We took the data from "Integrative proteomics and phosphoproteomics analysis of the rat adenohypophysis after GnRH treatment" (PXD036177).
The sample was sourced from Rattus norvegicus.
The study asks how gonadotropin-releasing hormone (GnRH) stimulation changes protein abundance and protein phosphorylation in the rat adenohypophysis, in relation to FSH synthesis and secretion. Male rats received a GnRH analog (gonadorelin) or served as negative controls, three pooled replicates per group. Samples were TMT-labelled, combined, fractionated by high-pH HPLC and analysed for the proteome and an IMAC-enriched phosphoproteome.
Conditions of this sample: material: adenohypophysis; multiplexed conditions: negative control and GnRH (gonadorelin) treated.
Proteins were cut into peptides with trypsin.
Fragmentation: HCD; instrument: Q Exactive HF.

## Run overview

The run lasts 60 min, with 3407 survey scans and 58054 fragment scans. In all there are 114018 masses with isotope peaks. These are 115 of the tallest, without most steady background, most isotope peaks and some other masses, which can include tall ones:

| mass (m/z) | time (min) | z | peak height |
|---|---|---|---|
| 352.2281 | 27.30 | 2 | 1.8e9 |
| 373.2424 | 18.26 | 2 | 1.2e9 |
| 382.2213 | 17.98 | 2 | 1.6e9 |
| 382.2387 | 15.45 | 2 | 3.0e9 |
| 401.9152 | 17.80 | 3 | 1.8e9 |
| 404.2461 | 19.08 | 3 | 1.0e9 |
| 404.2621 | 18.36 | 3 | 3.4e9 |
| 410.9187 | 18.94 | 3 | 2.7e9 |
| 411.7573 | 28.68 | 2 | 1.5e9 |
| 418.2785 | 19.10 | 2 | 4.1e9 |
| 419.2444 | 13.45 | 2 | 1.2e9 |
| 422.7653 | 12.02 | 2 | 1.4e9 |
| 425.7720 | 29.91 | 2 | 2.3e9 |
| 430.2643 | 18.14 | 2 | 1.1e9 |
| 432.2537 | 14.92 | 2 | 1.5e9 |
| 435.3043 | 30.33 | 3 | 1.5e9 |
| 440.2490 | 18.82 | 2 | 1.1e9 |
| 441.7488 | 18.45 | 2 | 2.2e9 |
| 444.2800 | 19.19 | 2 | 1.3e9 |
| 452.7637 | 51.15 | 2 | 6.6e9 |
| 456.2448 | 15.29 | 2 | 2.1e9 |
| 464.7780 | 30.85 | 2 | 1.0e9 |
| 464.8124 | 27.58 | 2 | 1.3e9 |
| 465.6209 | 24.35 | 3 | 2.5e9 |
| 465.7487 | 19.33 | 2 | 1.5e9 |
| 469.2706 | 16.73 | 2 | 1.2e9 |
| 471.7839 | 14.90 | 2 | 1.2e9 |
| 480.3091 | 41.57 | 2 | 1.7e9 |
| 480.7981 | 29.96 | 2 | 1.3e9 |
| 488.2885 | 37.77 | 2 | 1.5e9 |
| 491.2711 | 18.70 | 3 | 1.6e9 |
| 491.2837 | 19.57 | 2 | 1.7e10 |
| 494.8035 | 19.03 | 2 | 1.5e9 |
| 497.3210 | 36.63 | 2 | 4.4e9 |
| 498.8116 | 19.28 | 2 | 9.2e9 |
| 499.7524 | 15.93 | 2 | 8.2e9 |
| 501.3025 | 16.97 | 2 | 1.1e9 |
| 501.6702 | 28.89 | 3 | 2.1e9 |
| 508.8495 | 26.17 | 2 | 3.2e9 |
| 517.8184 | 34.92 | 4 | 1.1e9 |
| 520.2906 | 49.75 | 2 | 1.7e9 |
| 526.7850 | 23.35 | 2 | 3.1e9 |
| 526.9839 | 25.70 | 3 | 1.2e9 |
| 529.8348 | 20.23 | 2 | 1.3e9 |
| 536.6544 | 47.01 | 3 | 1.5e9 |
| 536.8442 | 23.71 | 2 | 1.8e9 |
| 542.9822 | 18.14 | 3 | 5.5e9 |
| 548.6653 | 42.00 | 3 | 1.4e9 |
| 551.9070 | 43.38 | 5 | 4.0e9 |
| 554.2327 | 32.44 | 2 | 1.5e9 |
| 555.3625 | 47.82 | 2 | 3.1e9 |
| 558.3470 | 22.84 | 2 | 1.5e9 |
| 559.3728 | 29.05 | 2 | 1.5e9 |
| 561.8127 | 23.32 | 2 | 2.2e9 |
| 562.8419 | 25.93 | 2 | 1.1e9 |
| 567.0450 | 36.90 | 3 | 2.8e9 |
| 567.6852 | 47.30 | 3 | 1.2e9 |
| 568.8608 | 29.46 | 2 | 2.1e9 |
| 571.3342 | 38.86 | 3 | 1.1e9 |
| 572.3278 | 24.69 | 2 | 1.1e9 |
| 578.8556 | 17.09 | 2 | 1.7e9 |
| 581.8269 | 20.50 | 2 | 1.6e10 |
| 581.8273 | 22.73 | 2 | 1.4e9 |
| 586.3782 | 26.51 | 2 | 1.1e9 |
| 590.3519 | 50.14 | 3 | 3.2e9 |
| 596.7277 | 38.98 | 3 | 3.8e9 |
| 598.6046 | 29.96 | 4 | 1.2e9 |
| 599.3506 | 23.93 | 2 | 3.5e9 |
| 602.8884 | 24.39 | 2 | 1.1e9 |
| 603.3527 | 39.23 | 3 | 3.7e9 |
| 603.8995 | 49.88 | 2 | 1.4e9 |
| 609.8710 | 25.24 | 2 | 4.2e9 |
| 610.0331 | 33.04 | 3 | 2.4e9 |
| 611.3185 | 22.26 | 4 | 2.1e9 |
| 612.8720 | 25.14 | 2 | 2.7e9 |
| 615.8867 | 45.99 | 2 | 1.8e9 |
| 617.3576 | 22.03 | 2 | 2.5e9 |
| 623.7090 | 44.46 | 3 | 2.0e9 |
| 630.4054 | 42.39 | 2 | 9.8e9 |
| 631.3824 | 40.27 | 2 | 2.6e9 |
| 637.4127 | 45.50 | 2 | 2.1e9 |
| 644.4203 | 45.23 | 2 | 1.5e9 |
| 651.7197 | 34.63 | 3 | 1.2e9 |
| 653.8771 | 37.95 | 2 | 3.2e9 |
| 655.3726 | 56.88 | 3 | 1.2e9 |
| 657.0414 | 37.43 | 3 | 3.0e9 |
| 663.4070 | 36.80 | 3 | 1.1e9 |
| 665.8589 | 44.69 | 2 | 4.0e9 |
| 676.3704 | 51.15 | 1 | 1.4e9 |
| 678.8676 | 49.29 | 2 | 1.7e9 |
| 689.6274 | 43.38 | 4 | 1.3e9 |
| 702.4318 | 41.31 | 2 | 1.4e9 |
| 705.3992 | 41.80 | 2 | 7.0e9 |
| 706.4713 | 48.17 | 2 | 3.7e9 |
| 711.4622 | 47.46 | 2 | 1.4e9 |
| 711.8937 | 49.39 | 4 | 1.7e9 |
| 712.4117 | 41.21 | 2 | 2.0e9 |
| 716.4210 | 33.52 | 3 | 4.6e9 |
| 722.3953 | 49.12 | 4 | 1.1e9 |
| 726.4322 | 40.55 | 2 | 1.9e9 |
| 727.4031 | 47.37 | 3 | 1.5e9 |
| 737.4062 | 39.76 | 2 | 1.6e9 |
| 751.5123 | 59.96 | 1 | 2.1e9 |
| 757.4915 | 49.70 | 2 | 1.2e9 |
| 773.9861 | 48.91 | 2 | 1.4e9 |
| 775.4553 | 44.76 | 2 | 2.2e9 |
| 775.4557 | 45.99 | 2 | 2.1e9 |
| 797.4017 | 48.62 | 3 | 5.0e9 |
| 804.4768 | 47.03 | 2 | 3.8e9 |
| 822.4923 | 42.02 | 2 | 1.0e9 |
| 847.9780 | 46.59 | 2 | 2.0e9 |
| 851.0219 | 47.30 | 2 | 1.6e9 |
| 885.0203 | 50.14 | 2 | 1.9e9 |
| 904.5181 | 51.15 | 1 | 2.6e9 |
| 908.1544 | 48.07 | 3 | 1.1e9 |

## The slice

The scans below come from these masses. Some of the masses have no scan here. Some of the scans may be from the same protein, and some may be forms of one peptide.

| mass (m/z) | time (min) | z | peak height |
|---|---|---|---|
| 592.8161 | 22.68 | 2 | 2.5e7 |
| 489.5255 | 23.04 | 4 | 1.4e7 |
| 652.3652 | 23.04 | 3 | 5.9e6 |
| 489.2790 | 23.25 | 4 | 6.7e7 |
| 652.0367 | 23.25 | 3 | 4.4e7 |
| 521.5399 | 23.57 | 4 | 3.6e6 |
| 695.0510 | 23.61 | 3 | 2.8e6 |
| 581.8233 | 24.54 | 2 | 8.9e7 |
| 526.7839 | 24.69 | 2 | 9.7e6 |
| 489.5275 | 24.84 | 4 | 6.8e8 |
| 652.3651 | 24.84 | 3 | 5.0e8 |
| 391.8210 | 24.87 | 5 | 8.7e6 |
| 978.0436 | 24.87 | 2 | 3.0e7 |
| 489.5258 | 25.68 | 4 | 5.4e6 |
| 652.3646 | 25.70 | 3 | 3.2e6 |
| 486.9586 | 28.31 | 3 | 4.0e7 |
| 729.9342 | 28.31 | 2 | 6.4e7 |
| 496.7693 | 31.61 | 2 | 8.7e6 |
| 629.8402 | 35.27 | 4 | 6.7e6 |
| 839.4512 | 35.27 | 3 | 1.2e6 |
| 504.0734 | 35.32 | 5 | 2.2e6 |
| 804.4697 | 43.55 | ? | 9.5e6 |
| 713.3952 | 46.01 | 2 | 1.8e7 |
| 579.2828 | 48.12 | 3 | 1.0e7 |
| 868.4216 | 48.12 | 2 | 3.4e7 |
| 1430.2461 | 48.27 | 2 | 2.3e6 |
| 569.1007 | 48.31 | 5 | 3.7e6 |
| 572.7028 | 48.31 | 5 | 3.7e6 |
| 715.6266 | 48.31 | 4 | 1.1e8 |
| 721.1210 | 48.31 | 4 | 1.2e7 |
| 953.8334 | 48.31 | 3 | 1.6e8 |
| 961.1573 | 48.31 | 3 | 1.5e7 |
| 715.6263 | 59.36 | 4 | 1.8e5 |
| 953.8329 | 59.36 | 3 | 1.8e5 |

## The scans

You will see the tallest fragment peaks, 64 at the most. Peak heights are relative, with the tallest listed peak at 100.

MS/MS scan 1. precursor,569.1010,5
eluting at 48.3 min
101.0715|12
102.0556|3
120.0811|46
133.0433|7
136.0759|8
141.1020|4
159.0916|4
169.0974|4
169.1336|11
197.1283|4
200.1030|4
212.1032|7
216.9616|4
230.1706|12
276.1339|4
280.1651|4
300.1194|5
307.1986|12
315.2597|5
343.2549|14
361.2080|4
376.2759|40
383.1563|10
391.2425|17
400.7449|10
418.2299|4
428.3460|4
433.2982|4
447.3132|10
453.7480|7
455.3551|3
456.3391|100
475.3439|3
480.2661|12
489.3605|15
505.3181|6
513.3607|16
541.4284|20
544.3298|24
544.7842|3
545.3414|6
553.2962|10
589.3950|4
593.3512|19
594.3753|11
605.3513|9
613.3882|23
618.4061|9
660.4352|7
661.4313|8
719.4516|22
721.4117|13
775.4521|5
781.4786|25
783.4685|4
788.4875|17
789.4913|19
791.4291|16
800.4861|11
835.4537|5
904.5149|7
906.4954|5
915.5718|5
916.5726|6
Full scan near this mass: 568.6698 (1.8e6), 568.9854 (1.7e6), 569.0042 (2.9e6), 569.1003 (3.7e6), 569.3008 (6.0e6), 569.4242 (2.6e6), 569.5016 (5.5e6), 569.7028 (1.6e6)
Top candidate: [+229.1629]-YSIQNAQAAFC[+57.0215]FSETIPAPT[-18.0106]GK[+229.1629] [low, 40%]
Ion assignments: 101.0715 immonium Q, 102.0556 immonium E, 120.0811 immonium F, 133.0433 immonium C(cam), 136.0759 immonium Y, 230.1706 intact tag, 307.1986 y4 2+, 376.2759 y1, 391.2425 y6 2+, 433.2982 y2, 480.2661 b2, 593.3512 b3, 613.3882 y4, 721.4117 b4, 781.4786 y6, 835.4537 b5, 906.4954 b6

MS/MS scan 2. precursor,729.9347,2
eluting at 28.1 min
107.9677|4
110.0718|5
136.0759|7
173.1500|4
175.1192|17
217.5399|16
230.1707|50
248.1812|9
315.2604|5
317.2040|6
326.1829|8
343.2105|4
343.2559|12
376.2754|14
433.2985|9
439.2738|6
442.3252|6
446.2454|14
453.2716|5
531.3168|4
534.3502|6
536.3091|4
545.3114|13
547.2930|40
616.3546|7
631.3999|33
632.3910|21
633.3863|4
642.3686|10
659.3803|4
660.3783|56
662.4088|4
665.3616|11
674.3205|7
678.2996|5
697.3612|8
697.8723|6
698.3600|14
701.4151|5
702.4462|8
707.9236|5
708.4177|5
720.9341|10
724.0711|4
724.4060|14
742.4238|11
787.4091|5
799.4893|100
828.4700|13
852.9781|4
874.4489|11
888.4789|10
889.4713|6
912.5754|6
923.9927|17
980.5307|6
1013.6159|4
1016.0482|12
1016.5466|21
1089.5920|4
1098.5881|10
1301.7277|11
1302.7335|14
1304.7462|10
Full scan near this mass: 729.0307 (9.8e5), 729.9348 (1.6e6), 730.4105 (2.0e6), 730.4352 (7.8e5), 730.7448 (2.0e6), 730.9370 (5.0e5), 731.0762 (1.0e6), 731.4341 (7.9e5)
Top candidate: [+229.1629]-SETIPAPTGK[+229.1629] [very high, 99%]
Ion assignments: 230.1707 intact tag, 317.2040 b1, 343.2105 y5-NH3 2+, 376.2754 y1, 433.2985 y2, 446.2454 b2, 534.3502 y3, 547.2930 b3, 631.3999 y4, 642.3686 b4-H2O, 660.3783 b4, 702.4462 y5, 720.9341 parent-H2O 2+, 799.4893 y6, 828.4700 b6, 912.5754 y7, 1013.6159 y8

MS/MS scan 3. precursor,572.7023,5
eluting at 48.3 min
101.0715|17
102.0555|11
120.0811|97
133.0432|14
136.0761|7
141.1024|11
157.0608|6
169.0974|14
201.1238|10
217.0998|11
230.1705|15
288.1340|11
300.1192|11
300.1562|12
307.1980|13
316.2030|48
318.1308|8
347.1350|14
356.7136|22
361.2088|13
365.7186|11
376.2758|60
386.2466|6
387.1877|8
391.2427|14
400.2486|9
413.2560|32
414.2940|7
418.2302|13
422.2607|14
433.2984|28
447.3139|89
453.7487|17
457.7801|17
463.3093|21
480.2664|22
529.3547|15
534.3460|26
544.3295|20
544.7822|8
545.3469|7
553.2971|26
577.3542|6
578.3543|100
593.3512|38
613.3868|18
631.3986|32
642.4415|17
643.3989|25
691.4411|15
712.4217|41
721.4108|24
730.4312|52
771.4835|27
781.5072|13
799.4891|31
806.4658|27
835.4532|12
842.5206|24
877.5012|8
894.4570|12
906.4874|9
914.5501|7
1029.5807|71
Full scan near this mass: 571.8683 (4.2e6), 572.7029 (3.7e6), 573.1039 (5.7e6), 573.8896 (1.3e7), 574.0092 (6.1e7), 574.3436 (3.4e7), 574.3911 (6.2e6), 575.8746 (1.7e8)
Relative to scan 2, this peptide measures about 1400.62 Da heavier. The peaks in common include that scan's y1, y2, y3, y4 and y6.
Top candidate: [+229.1629]-YSIQNAQAAFC[+57.0215]FSETIPAPTGK[+229.1629] [high, 90%]
Ion assignments: 101.0715 immonium Q, 102.0555 immonium E, 120.0811 immonium F, 133.0432 immonium C(cam), 136.0761 immonium Y, 230.1705 intact tag, 300.1192 int. SET-H2O, 307.1980 y4-H2O 2+, 316.2030 y4 2+, 318.1308 int. SET, 376.2758 y1, 391.2427 y6-H2O 2+, 400.2486 y6 2+, 433.2984 y2, 480.2664 b2, 534.3460 y3, 593.3512 b3, 613.3868 y4-H2O, 631.3986 y4, 721.4108 b4, 799.4891 y6, 835.4532 b5, 906.4874 b6

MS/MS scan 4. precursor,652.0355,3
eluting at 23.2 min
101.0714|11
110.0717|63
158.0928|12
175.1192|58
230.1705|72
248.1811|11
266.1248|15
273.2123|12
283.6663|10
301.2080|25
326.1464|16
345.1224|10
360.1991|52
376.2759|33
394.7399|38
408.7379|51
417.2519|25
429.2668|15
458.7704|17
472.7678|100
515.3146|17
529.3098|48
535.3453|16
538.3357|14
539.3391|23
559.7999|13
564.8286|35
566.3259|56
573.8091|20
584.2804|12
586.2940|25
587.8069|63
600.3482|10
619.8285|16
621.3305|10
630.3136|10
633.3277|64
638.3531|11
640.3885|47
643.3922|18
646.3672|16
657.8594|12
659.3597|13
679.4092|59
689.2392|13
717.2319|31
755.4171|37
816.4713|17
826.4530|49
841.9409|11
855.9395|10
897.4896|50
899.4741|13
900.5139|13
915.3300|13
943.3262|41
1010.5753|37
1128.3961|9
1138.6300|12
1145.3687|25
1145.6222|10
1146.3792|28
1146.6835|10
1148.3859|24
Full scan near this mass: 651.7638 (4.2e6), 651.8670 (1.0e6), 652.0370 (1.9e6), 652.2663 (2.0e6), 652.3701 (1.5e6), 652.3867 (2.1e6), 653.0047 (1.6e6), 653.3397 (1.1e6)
Top candidate: [+229.1629]-AQHLHQLAADTYK[+229.1629] [very high, 99%]
Ion assignments: 101.0714 immonium Q, 110.0717 immonium H, 230.1705 intact tag, 266.1248 int. QH, 273.2123 a1, 283.6663 b3 2+, 301.2080 b1, 376.2759 y1, 408.7379 b5 2+, 429.2668 b2, 472.7678 b6 2+, 529.3098 b7 2+, 538.3357 a3, 539.3391 y2, 564.8286 b8 2+, 566.3259 b3, 600.3482 b9 2+, 638.3531 y9 2+, 640.3885 y3, 646.3672 parent-NH3 3+, 657.8594 b10 2+, 679.4092 b4, 755.4171 y4, 816.4713 b5, 826.4530 y5, 897.4896 y6, 1010.5753 y7, 1138.6300 y8

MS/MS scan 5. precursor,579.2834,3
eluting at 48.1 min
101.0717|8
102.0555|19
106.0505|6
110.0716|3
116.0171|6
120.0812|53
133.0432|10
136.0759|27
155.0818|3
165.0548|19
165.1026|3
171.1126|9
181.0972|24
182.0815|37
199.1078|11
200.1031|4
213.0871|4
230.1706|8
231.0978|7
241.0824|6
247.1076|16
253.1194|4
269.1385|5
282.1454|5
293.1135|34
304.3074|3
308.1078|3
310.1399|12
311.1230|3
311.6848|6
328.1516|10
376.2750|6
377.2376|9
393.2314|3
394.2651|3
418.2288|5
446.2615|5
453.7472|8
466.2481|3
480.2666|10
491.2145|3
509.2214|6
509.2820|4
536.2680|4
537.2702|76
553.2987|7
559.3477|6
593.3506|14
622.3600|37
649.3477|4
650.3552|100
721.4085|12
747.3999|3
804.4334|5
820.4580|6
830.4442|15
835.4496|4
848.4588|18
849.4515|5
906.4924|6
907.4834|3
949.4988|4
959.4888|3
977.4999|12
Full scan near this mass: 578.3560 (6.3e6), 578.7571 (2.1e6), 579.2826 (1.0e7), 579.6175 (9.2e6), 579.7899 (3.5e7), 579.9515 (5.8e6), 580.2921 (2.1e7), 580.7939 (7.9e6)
Compared with scan 3, this peptide measures about 1123.65 Da lighter. The peaks in common include scan 3's b2, b3, b4, b5 and b6.
Top candidate: [+229.1629]-YSIQNAQAAFC[+57.0215]FS [high, 95%]
Ion assignments: 101.0717 immonium Q, 106.0505 y1, 120.0812 immonium F, 133.0432 immonium C(cam), 136.0759 immonium Y, 230.1706 intact tag, 253.1194 y2, 393.2314 b1, 480.2666 b2, 593.3506 b3, 721.4085 b4, 835.4496 b5, 906.4924 b6

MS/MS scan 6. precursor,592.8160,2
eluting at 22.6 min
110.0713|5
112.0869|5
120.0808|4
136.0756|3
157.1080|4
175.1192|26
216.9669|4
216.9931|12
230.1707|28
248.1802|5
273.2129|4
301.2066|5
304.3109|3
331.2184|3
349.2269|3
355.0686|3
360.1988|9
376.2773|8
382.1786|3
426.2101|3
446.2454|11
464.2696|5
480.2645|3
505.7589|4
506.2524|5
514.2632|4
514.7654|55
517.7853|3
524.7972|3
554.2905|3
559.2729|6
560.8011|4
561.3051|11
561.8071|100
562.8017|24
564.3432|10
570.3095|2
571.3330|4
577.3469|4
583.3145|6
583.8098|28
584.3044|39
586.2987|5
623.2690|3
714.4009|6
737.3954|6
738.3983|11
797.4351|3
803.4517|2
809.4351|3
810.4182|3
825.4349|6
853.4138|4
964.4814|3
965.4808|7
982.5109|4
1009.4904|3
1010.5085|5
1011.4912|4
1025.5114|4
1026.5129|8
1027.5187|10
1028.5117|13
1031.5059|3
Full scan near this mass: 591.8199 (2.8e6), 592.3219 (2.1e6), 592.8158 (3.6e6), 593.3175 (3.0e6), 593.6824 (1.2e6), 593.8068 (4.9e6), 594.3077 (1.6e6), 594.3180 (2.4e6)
Top candidate: [+229.1629]-AYIPEGQR, carrying a sodium ion in place of a proton (+21.982 Da) at an undetermined site [low, 40%]
Ion assignments: 112.0869 immonium R-NH3, 136.0756 immonium Y, 157.1080 y1-H2O, 175.1192 y1, 230.1707 intact tag, 273.2129 a1, 301.2066 b1, 360.1988 y3, 464.2696 b2, 577.3469 b3, 583.8098 parent-H2O 2+, 584.3044 parent-NH3 2+, 797.4351 a5, 825.4349 b5, 982.5109 a7, 1010.5085 b7

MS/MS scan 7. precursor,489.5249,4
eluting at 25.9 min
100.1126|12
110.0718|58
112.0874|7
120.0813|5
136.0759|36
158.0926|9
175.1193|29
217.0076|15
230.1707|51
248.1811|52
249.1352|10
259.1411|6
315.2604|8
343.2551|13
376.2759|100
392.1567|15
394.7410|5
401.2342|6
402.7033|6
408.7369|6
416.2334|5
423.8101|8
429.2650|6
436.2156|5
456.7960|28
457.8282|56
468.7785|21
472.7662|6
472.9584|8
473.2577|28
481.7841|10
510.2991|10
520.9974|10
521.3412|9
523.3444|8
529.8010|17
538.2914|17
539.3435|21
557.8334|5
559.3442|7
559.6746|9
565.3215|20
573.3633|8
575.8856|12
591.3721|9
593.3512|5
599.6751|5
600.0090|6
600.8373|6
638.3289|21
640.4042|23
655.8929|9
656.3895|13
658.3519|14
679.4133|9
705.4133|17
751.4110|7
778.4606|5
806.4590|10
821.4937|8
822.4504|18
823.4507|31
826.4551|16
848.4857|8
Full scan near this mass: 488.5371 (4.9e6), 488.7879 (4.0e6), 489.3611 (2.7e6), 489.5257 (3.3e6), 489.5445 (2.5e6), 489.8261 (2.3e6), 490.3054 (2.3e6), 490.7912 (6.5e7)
Compared with scan 4, the neutral mass is about 0.99 Da heavier. The peaks in common include that scan's b2, b4, b5 2+, y1, y2 and y5. Shifted by that mass, divided by the ion's charge: scan 4's b6 2+ to 473.2577, b7 2+ to 529.8010, b8 2+ to 565.3215, b9 2+ to 600.8373, b10 2+ to 658.3519.
Top candidate: [+229.1629]-AQHLHQ[+0.9840]LAADTYK[+229.1629] [very high, 98%]
Ion assignments: 110.0718 immonium H, 136.0759 immonium Y, 230.1707 intact tag, 376.2759 y1, 408.7369 b5 2+, 429.2650 b2, 473.2577 b6 2+, 529.8010 b7 2+, 539.3435 y2, 565.3215 b8 2+, 600.8373 b9 2+, 658.3519 b10 2+, 679.4133 b4, 826.4551 y5

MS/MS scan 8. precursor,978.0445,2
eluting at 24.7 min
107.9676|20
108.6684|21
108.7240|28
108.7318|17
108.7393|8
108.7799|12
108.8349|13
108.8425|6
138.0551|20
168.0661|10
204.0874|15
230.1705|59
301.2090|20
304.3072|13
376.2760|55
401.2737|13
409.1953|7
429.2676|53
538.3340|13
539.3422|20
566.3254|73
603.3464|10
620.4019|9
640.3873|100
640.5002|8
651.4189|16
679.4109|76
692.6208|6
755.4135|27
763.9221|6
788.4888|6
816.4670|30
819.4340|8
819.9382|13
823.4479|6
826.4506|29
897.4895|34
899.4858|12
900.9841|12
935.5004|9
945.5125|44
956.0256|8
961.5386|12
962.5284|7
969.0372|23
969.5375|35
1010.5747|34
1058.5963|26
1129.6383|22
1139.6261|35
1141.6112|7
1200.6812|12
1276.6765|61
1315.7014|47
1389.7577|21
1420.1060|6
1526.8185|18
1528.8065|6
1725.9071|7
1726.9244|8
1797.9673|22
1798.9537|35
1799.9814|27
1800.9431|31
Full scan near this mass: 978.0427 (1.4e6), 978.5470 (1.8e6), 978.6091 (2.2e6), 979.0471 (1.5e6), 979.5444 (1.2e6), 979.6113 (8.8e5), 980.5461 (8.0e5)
Same neutral mass as scan 7, at another charge. Recurring here: scan 7's b2, b4, y1, y2 and y5.
Top candidate: [+229.1629]-AQHLHQ[+0.9840]LAADTYK[+229.1629] [very high, 99%]
Ion assignments: 230.1705 intact tag, 301.2090 b1, 376.2760 y1, 401.2737 a2, 429.2676 b2, 538.3340 a3, 539.3422 y2, 566.3254 b3, 640.3873 y3, 651.4189 a4, 679.4109 b4, 755.4135 y4, 763.9221 y11 2+, 816.4670 b5, 819.4340 y12-NH3 2+, 819.9382 y12-NH3 2+ M+1, 826.4506 y5, 897.4895 y6, 945.5125 b6, 969.0372 parent-H2O 2+, 969.5375 parent-NH3 2+, 1010.5747 y7, 1058.5963 b7, 1129.6383 b8, 1139.6261 y8, 1200.6812 b9, 1276.6765 y9, 1315.7014 b10, 1389.7577 y10, 1526.8185 y11

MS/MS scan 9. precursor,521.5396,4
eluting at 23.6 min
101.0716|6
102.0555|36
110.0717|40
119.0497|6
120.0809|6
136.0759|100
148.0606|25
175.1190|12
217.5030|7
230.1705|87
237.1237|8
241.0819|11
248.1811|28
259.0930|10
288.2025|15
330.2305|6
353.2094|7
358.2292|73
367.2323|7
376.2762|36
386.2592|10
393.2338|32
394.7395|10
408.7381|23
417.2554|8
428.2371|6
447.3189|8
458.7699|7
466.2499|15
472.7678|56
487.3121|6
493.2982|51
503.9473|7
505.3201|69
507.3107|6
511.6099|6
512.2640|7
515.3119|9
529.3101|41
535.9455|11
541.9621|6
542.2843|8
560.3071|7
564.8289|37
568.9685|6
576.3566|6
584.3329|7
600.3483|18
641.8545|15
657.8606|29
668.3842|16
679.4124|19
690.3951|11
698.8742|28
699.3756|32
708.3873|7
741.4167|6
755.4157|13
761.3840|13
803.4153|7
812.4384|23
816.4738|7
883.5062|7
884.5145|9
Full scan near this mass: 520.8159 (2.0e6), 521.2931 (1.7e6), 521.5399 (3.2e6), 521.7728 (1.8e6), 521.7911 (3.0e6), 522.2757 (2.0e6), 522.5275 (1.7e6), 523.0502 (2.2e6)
Relative to scan 4, the neutral mass is about 129.04 Da heavier. Recurring here: that scan's b4, b5, b5 2+, b6 2+, b7 2+, b8 2+, b9 2+ and b10 2+. Moved by the same mass: scan 4's y1 to 505.3201 (y2 here), y2 to 668.3842 (y3 here).
Top candidate: [+229.1629]-AQHLHQLAADTYK[+229.1629]E [high, 95%]
Ion assignments: 101.0716 immonium Q, 102.0555 immonium E, 110.0717 immonium H, 136.0759 immonium Y, 148.0606 y1, 230.1705 intact tag, 353.2094 b7 3+, 408.7381 b5 2+, 472.7678 b6 2+, 487.3121 y2-H2O, 505.3201 y2, 529.3101 b7 2+, 564.8289 b8 2+, 600.3483 b9 2+, 657.8606 b10 2+, 668.3842 y3, 679.4124 b4, 699.3756 b11-H2O 2+, 708.3873 b11 2+, 816.4738 b5

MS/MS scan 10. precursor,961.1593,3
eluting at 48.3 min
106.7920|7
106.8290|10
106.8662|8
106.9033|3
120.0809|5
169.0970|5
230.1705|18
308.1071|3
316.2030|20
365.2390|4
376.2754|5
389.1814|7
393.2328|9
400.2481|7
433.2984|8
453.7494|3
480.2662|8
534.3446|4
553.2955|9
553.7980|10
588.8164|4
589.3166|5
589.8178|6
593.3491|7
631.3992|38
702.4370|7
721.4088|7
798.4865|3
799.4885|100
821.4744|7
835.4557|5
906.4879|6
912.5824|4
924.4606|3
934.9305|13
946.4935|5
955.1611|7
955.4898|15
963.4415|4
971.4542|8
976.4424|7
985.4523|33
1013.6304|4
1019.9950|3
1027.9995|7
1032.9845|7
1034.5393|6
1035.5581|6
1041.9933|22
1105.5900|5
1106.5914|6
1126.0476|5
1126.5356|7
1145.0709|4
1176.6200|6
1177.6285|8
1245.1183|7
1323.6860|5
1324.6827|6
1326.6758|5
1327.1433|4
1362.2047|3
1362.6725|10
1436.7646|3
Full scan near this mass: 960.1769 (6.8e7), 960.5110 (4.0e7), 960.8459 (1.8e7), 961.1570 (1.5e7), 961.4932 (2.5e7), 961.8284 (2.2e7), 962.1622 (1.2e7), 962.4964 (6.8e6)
Against scan 3, the neutral mass is about 21.98 Da heavier. Recurring here: that scan's b6, y1, y2, y3, y4, y4 2+, y6 and y6 2+.
Top candidate: [+229.1629]-YSIQNAQAAFC[+57.0215]FSETIPAPTGK[+229.1629] + a sodium ion in place of a proton (+21.982 Da) (site open) [high, 90%]
Ion assignments: 120.0809 immonium F, 169.0970 int. PA, 230.1705 intact tag, 308.1071 int. FC[+57.0215], 316.2030 y4 2+, 365.2390 a1, 376.2754 y1, 393.2328 b1, 400.2481 y6 2+, 433.2984 y2, 480.2662 b2, 534.3446 y3, 593.3491 b3, 631.3992 y4, 702.4370 y5, 721.4088 b4, 799.4885 y6, 835.4557 b5, 906.4879 b6, 912.5824 y7, 924.4606 y15 2+, 955.1611 parent-H2O 3+, 955.4898 parent-NH3 3+, 1013.6304 y8, 1034.5393 b7, 1105.5900 b8, 1106.5914 b8 M+1, 1145.0709 y19 2+, 1176.6200 b9, 1177.6285 b9 M+1, 1245.1183 y21 2+, 1323.6860 b10, 1324.6827 b10 M+1

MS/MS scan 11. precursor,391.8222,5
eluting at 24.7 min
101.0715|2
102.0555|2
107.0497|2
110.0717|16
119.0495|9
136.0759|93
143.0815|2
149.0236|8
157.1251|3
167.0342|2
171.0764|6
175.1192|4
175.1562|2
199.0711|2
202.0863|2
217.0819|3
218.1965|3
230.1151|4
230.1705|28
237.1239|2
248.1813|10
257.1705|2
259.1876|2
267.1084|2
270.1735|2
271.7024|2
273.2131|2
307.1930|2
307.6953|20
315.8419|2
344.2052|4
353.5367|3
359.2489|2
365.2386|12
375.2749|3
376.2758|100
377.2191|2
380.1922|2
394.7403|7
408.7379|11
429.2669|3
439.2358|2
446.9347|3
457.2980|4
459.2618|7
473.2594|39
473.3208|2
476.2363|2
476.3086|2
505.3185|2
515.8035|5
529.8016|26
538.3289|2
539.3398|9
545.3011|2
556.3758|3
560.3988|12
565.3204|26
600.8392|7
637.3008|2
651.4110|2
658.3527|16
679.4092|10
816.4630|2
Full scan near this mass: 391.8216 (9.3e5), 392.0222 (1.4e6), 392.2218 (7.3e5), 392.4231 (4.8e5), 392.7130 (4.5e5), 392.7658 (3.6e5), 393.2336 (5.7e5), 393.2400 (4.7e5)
The same neutral mass as scan 8, in a different charge state and at about the same time. The peaks in common include scan 8's b2, b4, b5, y1 and y2.
Top candidate: [+229.1629]-AQHLHQ[+0.9840]LAADTYK[+229.1629] [very high, 99%]
Ion assignments: 101.0715 immonium Q, 110.0717 immonium H, 136.0759 immonium Y, 143.0815 int. AA, 199.0711 int. DT-H2O, 217.0819 int. DT, 230.1705 intact tag, 267.1084 int. HQ[+0.9840], 270.1735 y2 2+, 273.2131 a1, 315.8419 b6 3+, 353.5367 b7 3+, 359.2489 y1-NH3, 376.2758 y1, 377.2191 b8 3+, 380.1922 int. LHQ[+0.9840], 408.7379 b5 2+, 429.2669 b2, 439.2358 b10 3+, 473.2594 b6 2+, 529.8016 b7 2+, 538.3289 a3, 539.3398 y2, 565.3204 b8 2+, 600.8392 b9 2+, 651.4110 a4, 658.3527 b10 2+, 679.4092 b4, 816.4630 b5

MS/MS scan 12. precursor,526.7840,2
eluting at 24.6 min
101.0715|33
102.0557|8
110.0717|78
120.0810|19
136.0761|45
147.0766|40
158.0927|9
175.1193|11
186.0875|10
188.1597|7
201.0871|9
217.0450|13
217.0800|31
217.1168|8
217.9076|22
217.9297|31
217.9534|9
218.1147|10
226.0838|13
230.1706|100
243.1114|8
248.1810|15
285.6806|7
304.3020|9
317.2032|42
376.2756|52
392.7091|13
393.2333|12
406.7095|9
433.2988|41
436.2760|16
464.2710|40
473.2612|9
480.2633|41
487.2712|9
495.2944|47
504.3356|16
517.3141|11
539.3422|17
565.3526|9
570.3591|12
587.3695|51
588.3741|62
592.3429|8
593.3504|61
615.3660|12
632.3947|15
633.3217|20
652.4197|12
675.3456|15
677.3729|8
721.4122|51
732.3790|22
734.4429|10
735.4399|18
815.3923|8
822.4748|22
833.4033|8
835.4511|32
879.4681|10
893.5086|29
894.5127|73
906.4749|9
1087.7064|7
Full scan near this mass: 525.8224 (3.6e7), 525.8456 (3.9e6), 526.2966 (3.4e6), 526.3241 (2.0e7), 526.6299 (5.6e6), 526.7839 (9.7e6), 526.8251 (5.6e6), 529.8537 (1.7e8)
Compared with scan 5, the neutral mass is about 683.27 Da lighter. Recurring here: that scan's b1, b2, b3, b4, b5 and b6.
Top candidate: [+229.1629]-YSIQNAQ [high, 95%]
Ion assignments: 101.0715 immonium Q, 136.0761 immonium Y, 147.0766 y1, 201.0871 y2-NH3, 218.1147 y2, 230.1706 intact tag, 393.2333 b1, 480.2633 b2, 565.3526 a3, 593.3504 b3, 721.4122 b4, 835.4511 b5, 906.4749 b6

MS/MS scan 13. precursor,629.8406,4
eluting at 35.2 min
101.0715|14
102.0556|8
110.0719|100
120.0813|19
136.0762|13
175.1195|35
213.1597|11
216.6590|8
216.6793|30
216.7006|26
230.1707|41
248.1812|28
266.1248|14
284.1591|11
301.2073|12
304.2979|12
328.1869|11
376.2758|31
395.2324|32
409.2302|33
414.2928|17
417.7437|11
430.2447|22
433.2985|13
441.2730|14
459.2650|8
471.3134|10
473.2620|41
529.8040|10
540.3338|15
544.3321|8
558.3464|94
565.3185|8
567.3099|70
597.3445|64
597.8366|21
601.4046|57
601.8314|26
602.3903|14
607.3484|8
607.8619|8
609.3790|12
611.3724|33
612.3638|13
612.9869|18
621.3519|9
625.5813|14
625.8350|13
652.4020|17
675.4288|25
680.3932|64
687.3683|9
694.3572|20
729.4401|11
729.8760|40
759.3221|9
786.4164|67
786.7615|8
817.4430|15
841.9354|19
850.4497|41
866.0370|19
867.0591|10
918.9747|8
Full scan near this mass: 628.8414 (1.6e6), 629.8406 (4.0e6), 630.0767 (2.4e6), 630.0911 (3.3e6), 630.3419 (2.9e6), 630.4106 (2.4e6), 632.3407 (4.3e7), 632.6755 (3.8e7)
Relative to scan 11, this peptide measures about 561.26 Da heavier. The peaks in common include that scan's b6 2+, b7 2+ and b8 2+.
Top candidate: [+229.1629]-AQ[+0.9840]HLHQLAADTYK[+229.1629]EFER [very high, 99%]
Ion assignments: 101.0715 immonium Q, 102.0556 immonium E, 110.0719 immonium H, 120.0813 immonium F, 136.0762 immonium Y, 175.1195 y1, 230.1707 intact tag, 266.1248 int. HQ, 284.1591 b3 2+, 301.2073 b1, 409.2302 b5 2+, 430.2447 b2, 473.2620 b6 2+, 529.8040 b7 2+, 565.3185 b8 2+, 567.3099 b3, 612.9869 y13 3+, 625.5813 parent-NH3 4+, 625.8350 parent-NH3 4+ M+1, 652.4020 a4, 680.3932 b4, 694.3572 y9 2+, 729.8760 y10 2+, 786.4164 y11 2+, 817.4430 b5, 841.9354 y12-NH3 2+, 850.4497 y12 2+, 918.9747 y13 2+

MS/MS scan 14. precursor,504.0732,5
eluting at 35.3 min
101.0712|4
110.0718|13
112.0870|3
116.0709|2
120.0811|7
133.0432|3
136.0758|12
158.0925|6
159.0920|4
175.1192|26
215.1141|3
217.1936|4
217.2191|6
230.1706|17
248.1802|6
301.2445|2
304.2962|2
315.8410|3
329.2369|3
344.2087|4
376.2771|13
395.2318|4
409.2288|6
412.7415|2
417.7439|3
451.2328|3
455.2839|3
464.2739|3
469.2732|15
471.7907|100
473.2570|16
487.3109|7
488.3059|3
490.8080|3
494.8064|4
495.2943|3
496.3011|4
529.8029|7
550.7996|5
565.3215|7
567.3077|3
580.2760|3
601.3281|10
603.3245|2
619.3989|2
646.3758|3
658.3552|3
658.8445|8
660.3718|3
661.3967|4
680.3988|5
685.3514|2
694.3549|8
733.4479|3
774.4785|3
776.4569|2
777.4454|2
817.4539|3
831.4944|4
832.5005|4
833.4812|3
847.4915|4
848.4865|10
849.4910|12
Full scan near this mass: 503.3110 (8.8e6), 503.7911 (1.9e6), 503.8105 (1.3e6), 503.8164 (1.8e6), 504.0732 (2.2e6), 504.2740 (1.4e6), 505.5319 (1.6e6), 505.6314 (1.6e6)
Same neutral mass as scan 13, at another charge and at about the same time. Recurring here: that scan's b4, b5, b5 2+, b6 2+, b7 2+, b8 2+, y1 and y9 2+.
Top candidate: [+229.1629]-AQ[+0.9840]HLHQLAADTYK[+229.1629]EFER [high, 95%]
Ion assignments: 101.0712 immonium Q, 110.0718 immonium H, 112.0870 immonium R-NH3, 120.0811 immonium F, 136.0758 immonium Y, 158.0925 y1-NH3, 175.1192 y1, 230.1706 intact tag, 315.8410 b6 3+, 409.2288 b5 2+, 451.2328 y3, 469.2732 y5 2+, 473.2570 b6 2+, 529.8029 b7 2+, 550.7996 y6 2+, 565.3215 b8 2+, 567.3077 b3, 580.2760 y4, 601.3281 y7 2+, 658.3552 b10 2+, 658.8445 y8 2+, 680.3988 b4, 685.3514 y9-H2O 2+, 694.3549 y9 2+, 817.4539 b5

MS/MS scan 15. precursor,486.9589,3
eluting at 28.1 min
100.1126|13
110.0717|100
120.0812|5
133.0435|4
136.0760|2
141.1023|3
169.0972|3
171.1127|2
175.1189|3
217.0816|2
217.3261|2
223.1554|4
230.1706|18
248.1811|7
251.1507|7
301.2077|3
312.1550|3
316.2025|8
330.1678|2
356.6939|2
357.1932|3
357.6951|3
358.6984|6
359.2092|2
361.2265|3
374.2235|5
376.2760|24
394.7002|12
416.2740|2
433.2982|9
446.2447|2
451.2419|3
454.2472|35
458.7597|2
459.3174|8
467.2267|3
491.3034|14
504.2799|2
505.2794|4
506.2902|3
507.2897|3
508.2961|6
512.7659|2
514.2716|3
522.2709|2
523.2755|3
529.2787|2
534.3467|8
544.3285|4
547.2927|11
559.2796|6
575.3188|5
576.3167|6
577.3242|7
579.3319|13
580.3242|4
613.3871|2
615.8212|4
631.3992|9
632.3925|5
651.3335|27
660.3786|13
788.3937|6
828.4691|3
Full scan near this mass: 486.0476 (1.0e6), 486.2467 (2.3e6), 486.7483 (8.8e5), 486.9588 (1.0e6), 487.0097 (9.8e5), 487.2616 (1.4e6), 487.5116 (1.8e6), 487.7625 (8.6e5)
Same neutral mass as scan 2, in a different charge state and at about the same time. Shared peaks include scan 2's b2, b3, b4, b6, y1, y2, y3 and y4.
Top candidate: [+229.1629]-SETIPAPTGK[+229.1629] [very high, 99%]
Ion assignments: 230.1706 intact tag, 316.2025 y4 2+, 376.2760 y1, 416.2740 y2-NH3, 433.2982 y2, 446.2447 b2, 529.2787 b3-H2O, 534.3467 y3, 547.2927 b3, 613.3871 y4-H2O, 631.3992 y4, 660.3786 b4, 828.4691 b6

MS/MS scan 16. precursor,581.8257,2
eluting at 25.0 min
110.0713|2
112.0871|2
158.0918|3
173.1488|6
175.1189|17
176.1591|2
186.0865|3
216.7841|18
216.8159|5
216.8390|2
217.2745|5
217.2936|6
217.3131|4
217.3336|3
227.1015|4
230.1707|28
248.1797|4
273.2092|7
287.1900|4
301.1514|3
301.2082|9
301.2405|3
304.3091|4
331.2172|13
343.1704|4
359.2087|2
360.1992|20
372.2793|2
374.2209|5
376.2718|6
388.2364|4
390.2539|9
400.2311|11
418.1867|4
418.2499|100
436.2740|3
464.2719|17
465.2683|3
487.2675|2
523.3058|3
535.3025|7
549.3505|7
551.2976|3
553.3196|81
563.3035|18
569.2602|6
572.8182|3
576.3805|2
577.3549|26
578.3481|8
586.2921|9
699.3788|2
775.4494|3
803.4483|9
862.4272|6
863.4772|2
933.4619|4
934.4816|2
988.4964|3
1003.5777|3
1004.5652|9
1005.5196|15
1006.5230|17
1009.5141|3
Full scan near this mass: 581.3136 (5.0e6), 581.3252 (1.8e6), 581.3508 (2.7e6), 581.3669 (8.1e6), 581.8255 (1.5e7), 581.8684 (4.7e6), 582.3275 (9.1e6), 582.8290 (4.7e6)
Top candidate: [+229.1629]-AYIPEGQR [high, 95%]
Ion assignments: 112.0871 immonium R-NH3, 158.0918 y1-NH3, 175.1189 y1, 230.1707 intact tag, 273.2092 a1, 301.2082 b1, 343.1704 y3-NH3, 360.1992 y3, 436.2740 a2, 464.2719 b2, 549.3505 a3, 569.2602 y5-NH3, 572.8182 parent-H2O 2+, 577.3549 b3, 586.2921 y5, 699.3788 y6, 803.4483 b5

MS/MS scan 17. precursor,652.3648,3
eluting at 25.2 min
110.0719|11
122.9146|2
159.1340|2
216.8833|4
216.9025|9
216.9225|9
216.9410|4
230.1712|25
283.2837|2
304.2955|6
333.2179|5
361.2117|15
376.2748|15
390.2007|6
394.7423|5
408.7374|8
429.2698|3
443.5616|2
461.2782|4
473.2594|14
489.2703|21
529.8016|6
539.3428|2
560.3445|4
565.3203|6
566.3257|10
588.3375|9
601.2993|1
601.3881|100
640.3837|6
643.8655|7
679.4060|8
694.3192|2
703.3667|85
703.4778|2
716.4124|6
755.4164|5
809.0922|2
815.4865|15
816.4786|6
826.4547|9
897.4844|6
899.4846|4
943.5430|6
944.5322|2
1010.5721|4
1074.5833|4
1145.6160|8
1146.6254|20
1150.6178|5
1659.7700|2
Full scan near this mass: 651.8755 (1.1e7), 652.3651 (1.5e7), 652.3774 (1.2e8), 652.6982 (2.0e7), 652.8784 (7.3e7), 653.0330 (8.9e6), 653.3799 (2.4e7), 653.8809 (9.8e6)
The same neutral mass as scan 8, at another charge and at about the same time. Shared peaks include that scan's b5, y1, y2, y3, y4, y5, y6 and y7.
Top candidate: [+229.1629]-AQHLHQ[+0.9840]LAADTYK[+229.1629] [very high, 99%]
Ion assignments: 110.0719 immonium H, 230.1712 intact tag, 376.2748 y1, 408.7374 b5 2+, 429.2698 b2, 473.2594 b6 2+, 529.8016 b7 2+, 539.3428 y2, 565.3203 b8 2+, 566.3257 b3, 640.3837 y3, 679.4060 b4, 755.4164 y4, 816.4786 b5, 826.4547 y5, 897.4844 y6, 1010.5721 y7

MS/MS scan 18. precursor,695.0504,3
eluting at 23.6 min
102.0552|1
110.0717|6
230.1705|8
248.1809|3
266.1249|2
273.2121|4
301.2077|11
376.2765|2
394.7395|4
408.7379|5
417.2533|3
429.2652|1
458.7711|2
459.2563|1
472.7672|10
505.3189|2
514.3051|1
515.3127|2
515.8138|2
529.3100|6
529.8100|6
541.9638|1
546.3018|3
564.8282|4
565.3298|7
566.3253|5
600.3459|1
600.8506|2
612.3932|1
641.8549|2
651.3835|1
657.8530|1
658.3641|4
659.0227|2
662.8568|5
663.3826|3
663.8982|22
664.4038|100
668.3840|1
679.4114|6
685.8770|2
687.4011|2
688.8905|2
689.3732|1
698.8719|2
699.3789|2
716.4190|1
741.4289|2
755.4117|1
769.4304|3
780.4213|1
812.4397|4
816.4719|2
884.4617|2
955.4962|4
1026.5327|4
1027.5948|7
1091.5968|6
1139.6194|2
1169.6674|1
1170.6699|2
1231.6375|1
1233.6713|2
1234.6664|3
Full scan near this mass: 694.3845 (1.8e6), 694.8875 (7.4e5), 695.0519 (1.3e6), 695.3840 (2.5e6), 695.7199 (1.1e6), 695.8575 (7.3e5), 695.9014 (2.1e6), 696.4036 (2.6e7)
The same neutral mass as scan 9, in a different charge state and at about the same time. The peaks in common include that scan's b5, b5 2+, b6 2+, b7 2+, b8 2+, b9 2+, y2 and y3.
Top candidate: [+229.1629]-AQHLHQLAADTYK[+229.1629]E [very high, 99%]
Ion assignments: 102.0552 immonium E, 110.0717 immonium H, 230.1705 intact tag, 273.2121 a1, 301.2077 b1, 408.7379 b5 2+, 429.2652 b2, 472.7672 b6 2+, 505.3189 y2, 529.3100 b7 2+, 529.8100 b7 2+ M+1, 564.8282 b8 2+, 566.3253 b3, 600.3459 b9 2+, 668.3840 y3, 679.4114 b4, 689.3732 parent-NH3 3+, 699.3789 b11-H2O 2+, 769.4304 y4, 816.4719 b5, 884.4617 y5, 955.4962 y6, 1026.5327 y7, 1139.6194 y8

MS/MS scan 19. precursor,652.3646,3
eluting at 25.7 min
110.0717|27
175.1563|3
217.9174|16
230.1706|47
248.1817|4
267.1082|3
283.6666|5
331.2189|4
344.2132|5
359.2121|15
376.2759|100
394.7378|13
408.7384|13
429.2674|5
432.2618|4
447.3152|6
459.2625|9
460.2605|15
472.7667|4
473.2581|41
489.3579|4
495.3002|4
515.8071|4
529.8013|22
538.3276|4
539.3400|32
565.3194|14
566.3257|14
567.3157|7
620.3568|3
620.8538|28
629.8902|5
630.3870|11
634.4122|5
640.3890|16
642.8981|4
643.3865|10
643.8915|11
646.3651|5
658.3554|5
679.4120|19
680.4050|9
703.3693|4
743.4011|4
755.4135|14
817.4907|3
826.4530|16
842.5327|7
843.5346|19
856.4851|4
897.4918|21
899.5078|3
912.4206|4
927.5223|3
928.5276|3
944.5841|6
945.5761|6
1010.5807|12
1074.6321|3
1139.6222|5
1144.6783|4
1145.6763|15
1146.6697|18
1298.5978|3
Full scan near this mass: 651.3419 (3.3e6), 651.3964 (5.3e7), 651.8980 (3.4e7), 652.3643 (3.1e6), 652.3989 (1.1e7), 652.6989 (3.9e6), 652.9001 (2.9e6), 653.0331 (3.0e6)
The same precursor as scan 17. The peaks in common include that scan's b8 2+, y1, y2, y3, y4, y5, y6 and y7.
Top candidate: [+229.1629]-AQHLHQ[+0.9840]LAADTYK[+229.1629] [very high, 99%]
Ion assignments: 110.0717 immonium H, 230.1706 intact tag, 267.1082 int. HQ[+0.9840], 283.6666 b3 2+, 376.2759 y1, 408.7384 b5 2+, 429.2674 b2, 473.2581 b6 2+, 529.8013 b7 2+, 538.3276 a3, 539.3400 y2, 565.3194 b8 2+, 566.3257 b3, 640.3890 y3, 646.3651 parent-H2O 3+, 658.3554 b10 2+, 679.4120 b4, 755.4135 y4, 826.4530 y5, 897.4918 y6, 1010.5807 y7, 1139.6222 y8

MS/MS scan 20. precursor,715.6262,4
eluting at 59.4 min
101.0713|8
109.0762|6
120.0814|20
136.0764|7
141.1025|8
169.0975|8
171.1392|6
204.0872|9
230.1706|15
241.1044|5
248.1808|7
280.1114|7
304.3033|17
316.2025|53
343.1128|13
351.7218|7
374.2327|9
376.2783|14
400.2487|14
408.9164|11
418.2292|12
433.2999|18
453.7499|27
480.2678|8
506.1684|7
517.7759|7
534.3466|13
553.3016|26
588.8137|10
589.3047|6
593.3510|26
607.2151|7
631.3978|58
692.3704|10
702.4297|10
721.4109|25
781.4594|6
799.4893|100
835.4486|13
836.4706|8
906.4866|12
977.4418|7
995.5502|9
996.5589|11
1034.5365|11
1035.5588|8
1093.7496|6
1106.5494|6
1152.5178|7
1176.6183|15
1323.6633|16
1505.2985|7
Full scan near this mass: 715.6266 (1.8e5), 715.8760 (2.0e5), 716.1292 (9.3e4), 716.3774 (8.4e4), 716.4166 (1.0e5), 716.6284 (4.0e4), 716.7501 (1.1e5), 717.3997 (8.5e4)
Same neutral mass as scan 3, at another charge, but 11 min later. Recurring here: scan 3's b6, y1, y2, y3, y4, y4 2+, y6 and y6 2+.
Top candidate: [+229.1629]-YSIQNAQAAFC[+57.0215]FSETIPAPTGK[+229.1629] [very high, 99%]
Ion assignments: 101.0713 immonium Q, 120.0814 immonium F, 136.0764 immonium Y, 141.1025 int. PA-CO, 169.0975 int. PA, 230.1706 intact tag, 316.2025 y4 2+, 351.7218 y5 2+, 376.2783 y1, 400.2487 y6 2+, 433.2999 y2, 480.2678 b2, 534.3466 y3, 593.3510 b3, 631.3978 y4, 702.4297 y5, 721.4109 b4, 799.4893 y6, 835.4486 b5, 906.4866 b6, 1034.5365 b7, 1176.6183 b9

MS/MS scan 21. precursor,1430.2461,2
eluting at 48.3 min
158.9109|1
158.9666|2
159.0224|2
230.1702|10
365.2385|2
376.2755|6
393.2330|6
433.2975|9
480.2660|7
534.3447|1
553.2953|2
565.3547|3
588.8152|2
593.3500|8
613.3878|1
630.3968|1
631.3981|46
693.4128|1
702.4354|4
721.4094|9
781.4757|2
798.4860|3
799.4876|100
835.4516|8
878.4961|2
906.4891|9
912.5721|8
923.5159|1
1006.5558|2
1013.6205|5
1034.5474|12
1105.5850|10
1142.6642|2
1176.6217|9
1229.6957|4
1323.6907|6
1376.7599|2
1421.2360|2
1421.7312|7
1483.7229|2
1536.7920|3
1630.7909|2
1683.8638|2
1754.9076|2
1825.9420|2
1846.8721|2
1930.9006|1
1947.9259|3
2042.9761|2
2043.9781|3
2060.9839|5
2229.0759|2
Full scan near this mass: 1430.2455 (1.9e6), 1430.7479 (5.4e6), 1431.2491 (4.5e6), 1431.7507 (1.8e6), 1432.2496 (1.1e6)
The same neutral mass as scan 20, at another charge, but 11 min earlier. Recurring here: scan 20's b7, b9, y1, y2, y3, y4, y5 and y6.
Top candidate: [+229.1629]-YSIQNAQAAFC[+57.0215]FSETIPAPTGK[+229.1629] [very high, 99%]
Ion assignments: 230.1702 intact tag, 365.2385 a1, 376.2755 y1, 393.2330 b1, 433.2975 y2, 480.2660 b2, 534.3447 y3, 565.3547 a3, 593.3500 b3, 613.3878 y4-H2O, 631.3981 y4, 693.4128 a4, 702.4354 y5, 721.4094 b4, 781.4757 y6-H2O, 799.4876 y6, 835.4516 b5, 878.4961 a6, 906.4891 b6, 912.5721 y7, 1006.5558 a7, 1013.6205 y8, 1034.5474 b7, 1105.5850 b8, 1142.6642 y9, 1176.6217 b9, 1229.6957 y10, 1323.6907 b10, 1376.7599 y11, 1421.2360 parent-H2O 2+, 1421.7312 parent-NH3 2+, 1483.7229 b11, 1536.7920 y12, 1630.7909 b12, 1683.8638 y13, 1754.9076 y14, 1825.9420 y15, 1846.8721 b14, 1930.9006 b15-NH3, 1947.9259 b15, 2042.9761 b16-H2O, 2043.9781 b16-NH3, 2060.9839 b16, 2229.0759 b18

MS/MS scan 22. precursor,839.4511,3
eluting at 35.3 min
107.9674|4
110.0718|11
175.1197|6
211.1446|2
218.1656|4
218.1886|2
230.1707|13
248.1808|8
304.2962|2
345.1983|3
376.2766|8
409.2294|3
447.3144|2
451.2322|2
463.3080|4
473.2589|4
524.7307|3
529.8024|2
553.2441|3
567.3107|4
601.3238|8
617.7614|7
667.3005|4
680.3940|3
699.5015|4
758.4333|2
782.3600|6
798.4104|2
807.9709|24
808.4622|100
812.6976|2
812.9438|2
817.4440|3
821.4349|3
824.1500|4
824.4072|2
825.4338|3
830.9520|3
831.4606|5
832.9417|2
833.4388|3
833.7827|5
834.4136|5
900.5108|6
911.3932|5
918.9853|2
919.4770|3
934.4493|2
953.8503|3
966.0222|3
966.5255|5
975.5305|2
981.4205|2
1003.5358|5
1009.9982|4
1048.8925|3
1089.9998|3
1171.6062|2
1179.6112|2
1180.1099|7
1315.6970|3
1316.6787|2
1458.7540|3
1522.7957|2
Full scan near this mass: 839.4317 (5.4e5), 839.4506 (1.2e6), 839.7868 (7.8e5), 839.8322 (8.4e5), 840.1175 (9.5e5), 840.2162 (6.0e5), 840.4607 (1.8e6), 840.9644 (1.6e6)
The same neutral mass as scan 13, in a different charge state and at about the same time. Recurring here: scan 13's b3, b4, b5, b5 2+, b6 2+, b7 2+, y1 and y13 2+.
Top candidate: [+229.1629]-AQ[+0.9840]HLHQLAADTYK[+229.1629]EFER [high, 95%]
Ion assignments: 110.0718 immonium H, 175.1197 y1, 230.1707 intact tag, 409.2294 b5 2+, 451.2322 y3, 473.2589 b6 2+, 529.8024 b7 2+, 567.3107 b3, 601.3238 y7 2+, 680.3940 b4, 817.4440 b5, 833.4388 parent-H2O 3+, 833.7827 parent-NH3 3+, 918.9853 y13 2+, 966.5255 y14-H2O 2+, 975.5305 y14 2+, 1171.6062 b16 2+, 1315.6970 b10, 1316.6787 y8, 1458.7540 y10

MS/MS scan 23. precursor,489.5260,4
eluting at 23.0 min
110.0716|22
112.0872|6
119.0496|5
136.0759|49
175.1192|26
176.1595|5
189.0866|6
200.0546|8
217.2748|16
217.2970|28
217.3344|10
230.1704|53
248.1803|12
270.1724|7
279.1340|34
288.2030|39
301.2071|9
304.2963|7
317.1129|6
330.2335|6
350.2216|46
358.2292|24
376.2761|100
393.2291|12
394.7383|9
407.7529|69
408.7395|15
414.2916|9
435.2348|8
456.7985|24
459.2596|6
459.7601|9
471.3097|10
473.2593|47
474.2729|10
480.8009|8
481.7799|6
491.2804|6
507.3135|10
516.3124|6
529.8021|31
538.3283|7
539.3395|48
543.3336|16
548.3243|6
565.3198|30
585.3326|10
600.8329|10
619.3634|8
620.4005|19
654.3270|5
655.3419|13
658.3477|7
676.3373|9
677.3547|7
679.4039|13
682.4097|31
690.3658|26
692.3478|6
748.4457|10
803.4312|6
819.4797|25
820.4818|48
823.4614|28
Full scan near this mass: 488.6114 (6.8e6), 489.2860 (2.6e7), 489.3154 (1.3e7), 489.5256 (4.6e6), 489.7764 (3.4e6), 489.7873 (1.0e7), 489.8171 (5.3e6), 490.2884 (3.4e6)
Same neutral mass as scan 11, in a different charge state, but 2 min earlier. The peaks in common include scan 11's b6 2+, b7 2+, b8 2+, b9 2+, b10 2+, y1, y2 and y2 2+.
Top candidate: [+229.1629]-AQHLHQ[+0.9840]LAADTYK[+229.1629] [very high, 98%]
Ion assignments: 110.0716 immonium H, 136.0759 immonium Y, 230.1704 intact tag, 270.1724 y2 2+, 301.2071 b1, 376.2761 y1, 408.7395 b5 2+, 473.2593 b6 2+, 529.8021 b7 2+, 538.3283 a3, 539.3395 y2, 565.3198 b8 2+, 600.8329 b9 2+, 658.3477 b10 2+, 679.4039 b4

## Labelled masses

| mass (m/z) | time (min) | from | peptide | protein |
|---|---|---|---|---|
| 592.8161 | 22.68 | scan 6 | [+229.1629]-AYIPEGQR and a sodium ion in place of a proton (+21.982 Da), position not fixed by the fragments (only a guess) | Gh1, if the peptide is right |
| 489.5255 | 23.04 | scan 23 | [+229.1629]-AQHLHQ[+0.9840]LAADTYK[+229.1629] | Gh1 |
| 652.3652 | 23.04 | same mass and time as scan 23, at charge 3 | [+229.1629]-AQHLHQ[+0.9840]LAADTYK[+229.1629] | Gh1 |
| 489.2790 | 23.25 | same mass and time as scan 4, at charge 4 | [+229.1629]-AQHLHQLAADTYK[+229.1629] | Gh1 |
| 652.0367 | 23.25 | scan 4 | [+229.1629]-AQHLHQLAADTYK[+229.1629] | Gh1 |
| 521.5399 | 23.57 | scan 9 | [+229.1629]-AQHLHQLAADTYK[+229.1629]E | Gh1 |
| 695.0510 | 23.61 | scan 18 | [+229.1629]-AQHLHQLAADTYK[+229.1629]E | Gh1 |
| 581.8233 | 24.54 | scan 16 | [+229.1629]-AYIPEGQR | Gh1 |
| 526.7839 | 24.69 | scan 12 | [+229.1629]-YSIQNAQ | Gh1 |
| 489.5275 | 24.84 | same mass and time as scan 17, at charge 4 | [+229.1629]-AQHLHQ[+0.9840]LAADTYK[+229.1629] | Gh1 |
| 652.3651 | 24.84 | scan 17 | [+229.1629]-AQHLHQ[+0.9840]LAADTYK[+229.1629] | Gh1 |
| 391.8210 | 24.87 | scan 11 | [+229.1629]-AQHLHQ[+0.9840]LAADTYK[+229.1629] | Gh1 |
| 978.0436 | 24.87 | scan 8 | [+229.1629]-AQHLHQ[+0.9840]LAADTYK[+229.1629] | Gh1 |
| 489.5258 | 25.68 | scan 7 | [+229.1629]-AQHLHQ[+0.9840]LAADTYK[+229.1629] | Gh1 |
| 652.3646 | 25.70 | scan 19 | [+229.1629]-AQHLHQ[+0.9840]LAADTYK[+229.1629] | Gh1 |
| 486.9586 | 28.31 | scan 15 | [+229.1629]-SETIPAPTGK[+229.1629] | Gh1 |
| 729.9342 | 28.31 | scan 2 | [+229.1629]-SETIPAPTGK[+229.1629] | Gh1 |
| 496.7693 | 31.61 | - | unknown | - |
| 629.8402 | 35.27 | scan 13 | [+229.1629]-AQ[+0.9840]HLHQLAADTYK[+229.1629]EFER | Gh1 |
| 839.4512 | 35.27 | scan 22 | [+229.1629]-AQ[+0.9840]HLHQLAADTYK[+229.1629]EFER | Gh1 |
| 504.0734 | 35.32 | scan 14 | [+229.1629]-AQ[+0.9840]HLHQLAADTYK[+229.1629]EFER | Gh1 |
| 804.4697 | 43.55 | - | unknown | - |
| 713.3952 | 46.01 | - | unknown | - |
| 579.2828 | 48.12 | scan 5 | [+229.1629]-YSIQNAQAAFC[+57.0215]FS | Gh1 |
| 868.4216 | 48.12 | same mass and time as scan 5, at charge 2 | [+229.1629]-YSIQNAQAAFC[+57.0215]FS | Gh1 |
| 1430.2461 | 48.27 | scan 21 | [+229.1629]-YSIQNAQAAFC[+57.0215]FSETIPAPTGK[+229.1629] | Gh1 |
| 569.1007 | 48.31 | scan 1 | [+229.1629]-YSIQNAQAAFC[+57.0215]FSETIPAPT[-18.0106]GK[+229.1629] (only a guess) | Gh1, if the peptide is right |
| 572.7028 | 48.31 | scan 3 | [+229.1629]-YSIQNAQAAFC[+57.0215]FSETIPAPTGK[+229.1629] | Gh1 |
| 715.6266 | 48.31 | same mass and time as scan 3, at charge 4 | [+229.1629]-YSIQNAQAAFC[+57.0215]FSETIPAPTGK[+229.1629] | Gh1 |
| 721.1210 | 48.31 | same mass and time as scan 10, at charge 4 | [+229.1629]-YSIQNAQAAFC[+57.0215]FSETIPAPTGK[+229.1629] with a sodium ion in place of a proton (+21.982 Da); the site is not settled | Gh1 |
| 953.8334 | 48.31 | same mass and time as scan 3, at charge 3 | [+229.1629]-YSIQNAQAAFC[+57.0215]FSETIPAPTGK[+229.1629] | Gh1 |
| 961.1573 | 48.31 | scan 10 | [+229.1629]-YSIQNAQAAFC[+57.0215]FSETIPAPTGK[+229.1629] and a sodium ion in place of a proton (+21.982 Da), position not fixed by the fragments | Gh1 |
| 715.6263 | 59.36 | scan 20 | [+229.1629]-YSIQNAQAAFC[+57.0215]FSETIPAPTGK[+229.1629] | Gh1 |
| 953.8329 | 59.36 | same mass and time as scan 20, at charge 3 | [+229.1629]-YSIQNAQAAFC[+57.0215]FSETIPAPTGK[+229.1629] | Gh1 |

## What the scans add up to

- Scans 2, 3, 4, 5, 7, 8, 9, 10, 11, 12, 13, 14, 15, 16, 17, 18, 19, 20, 21, 22 and 23: 8 peptides of Somatotropin (Gh1, P01244). These scans cover residues 43-89 of its 216 residues. Scans 1 and 6 may belong here too.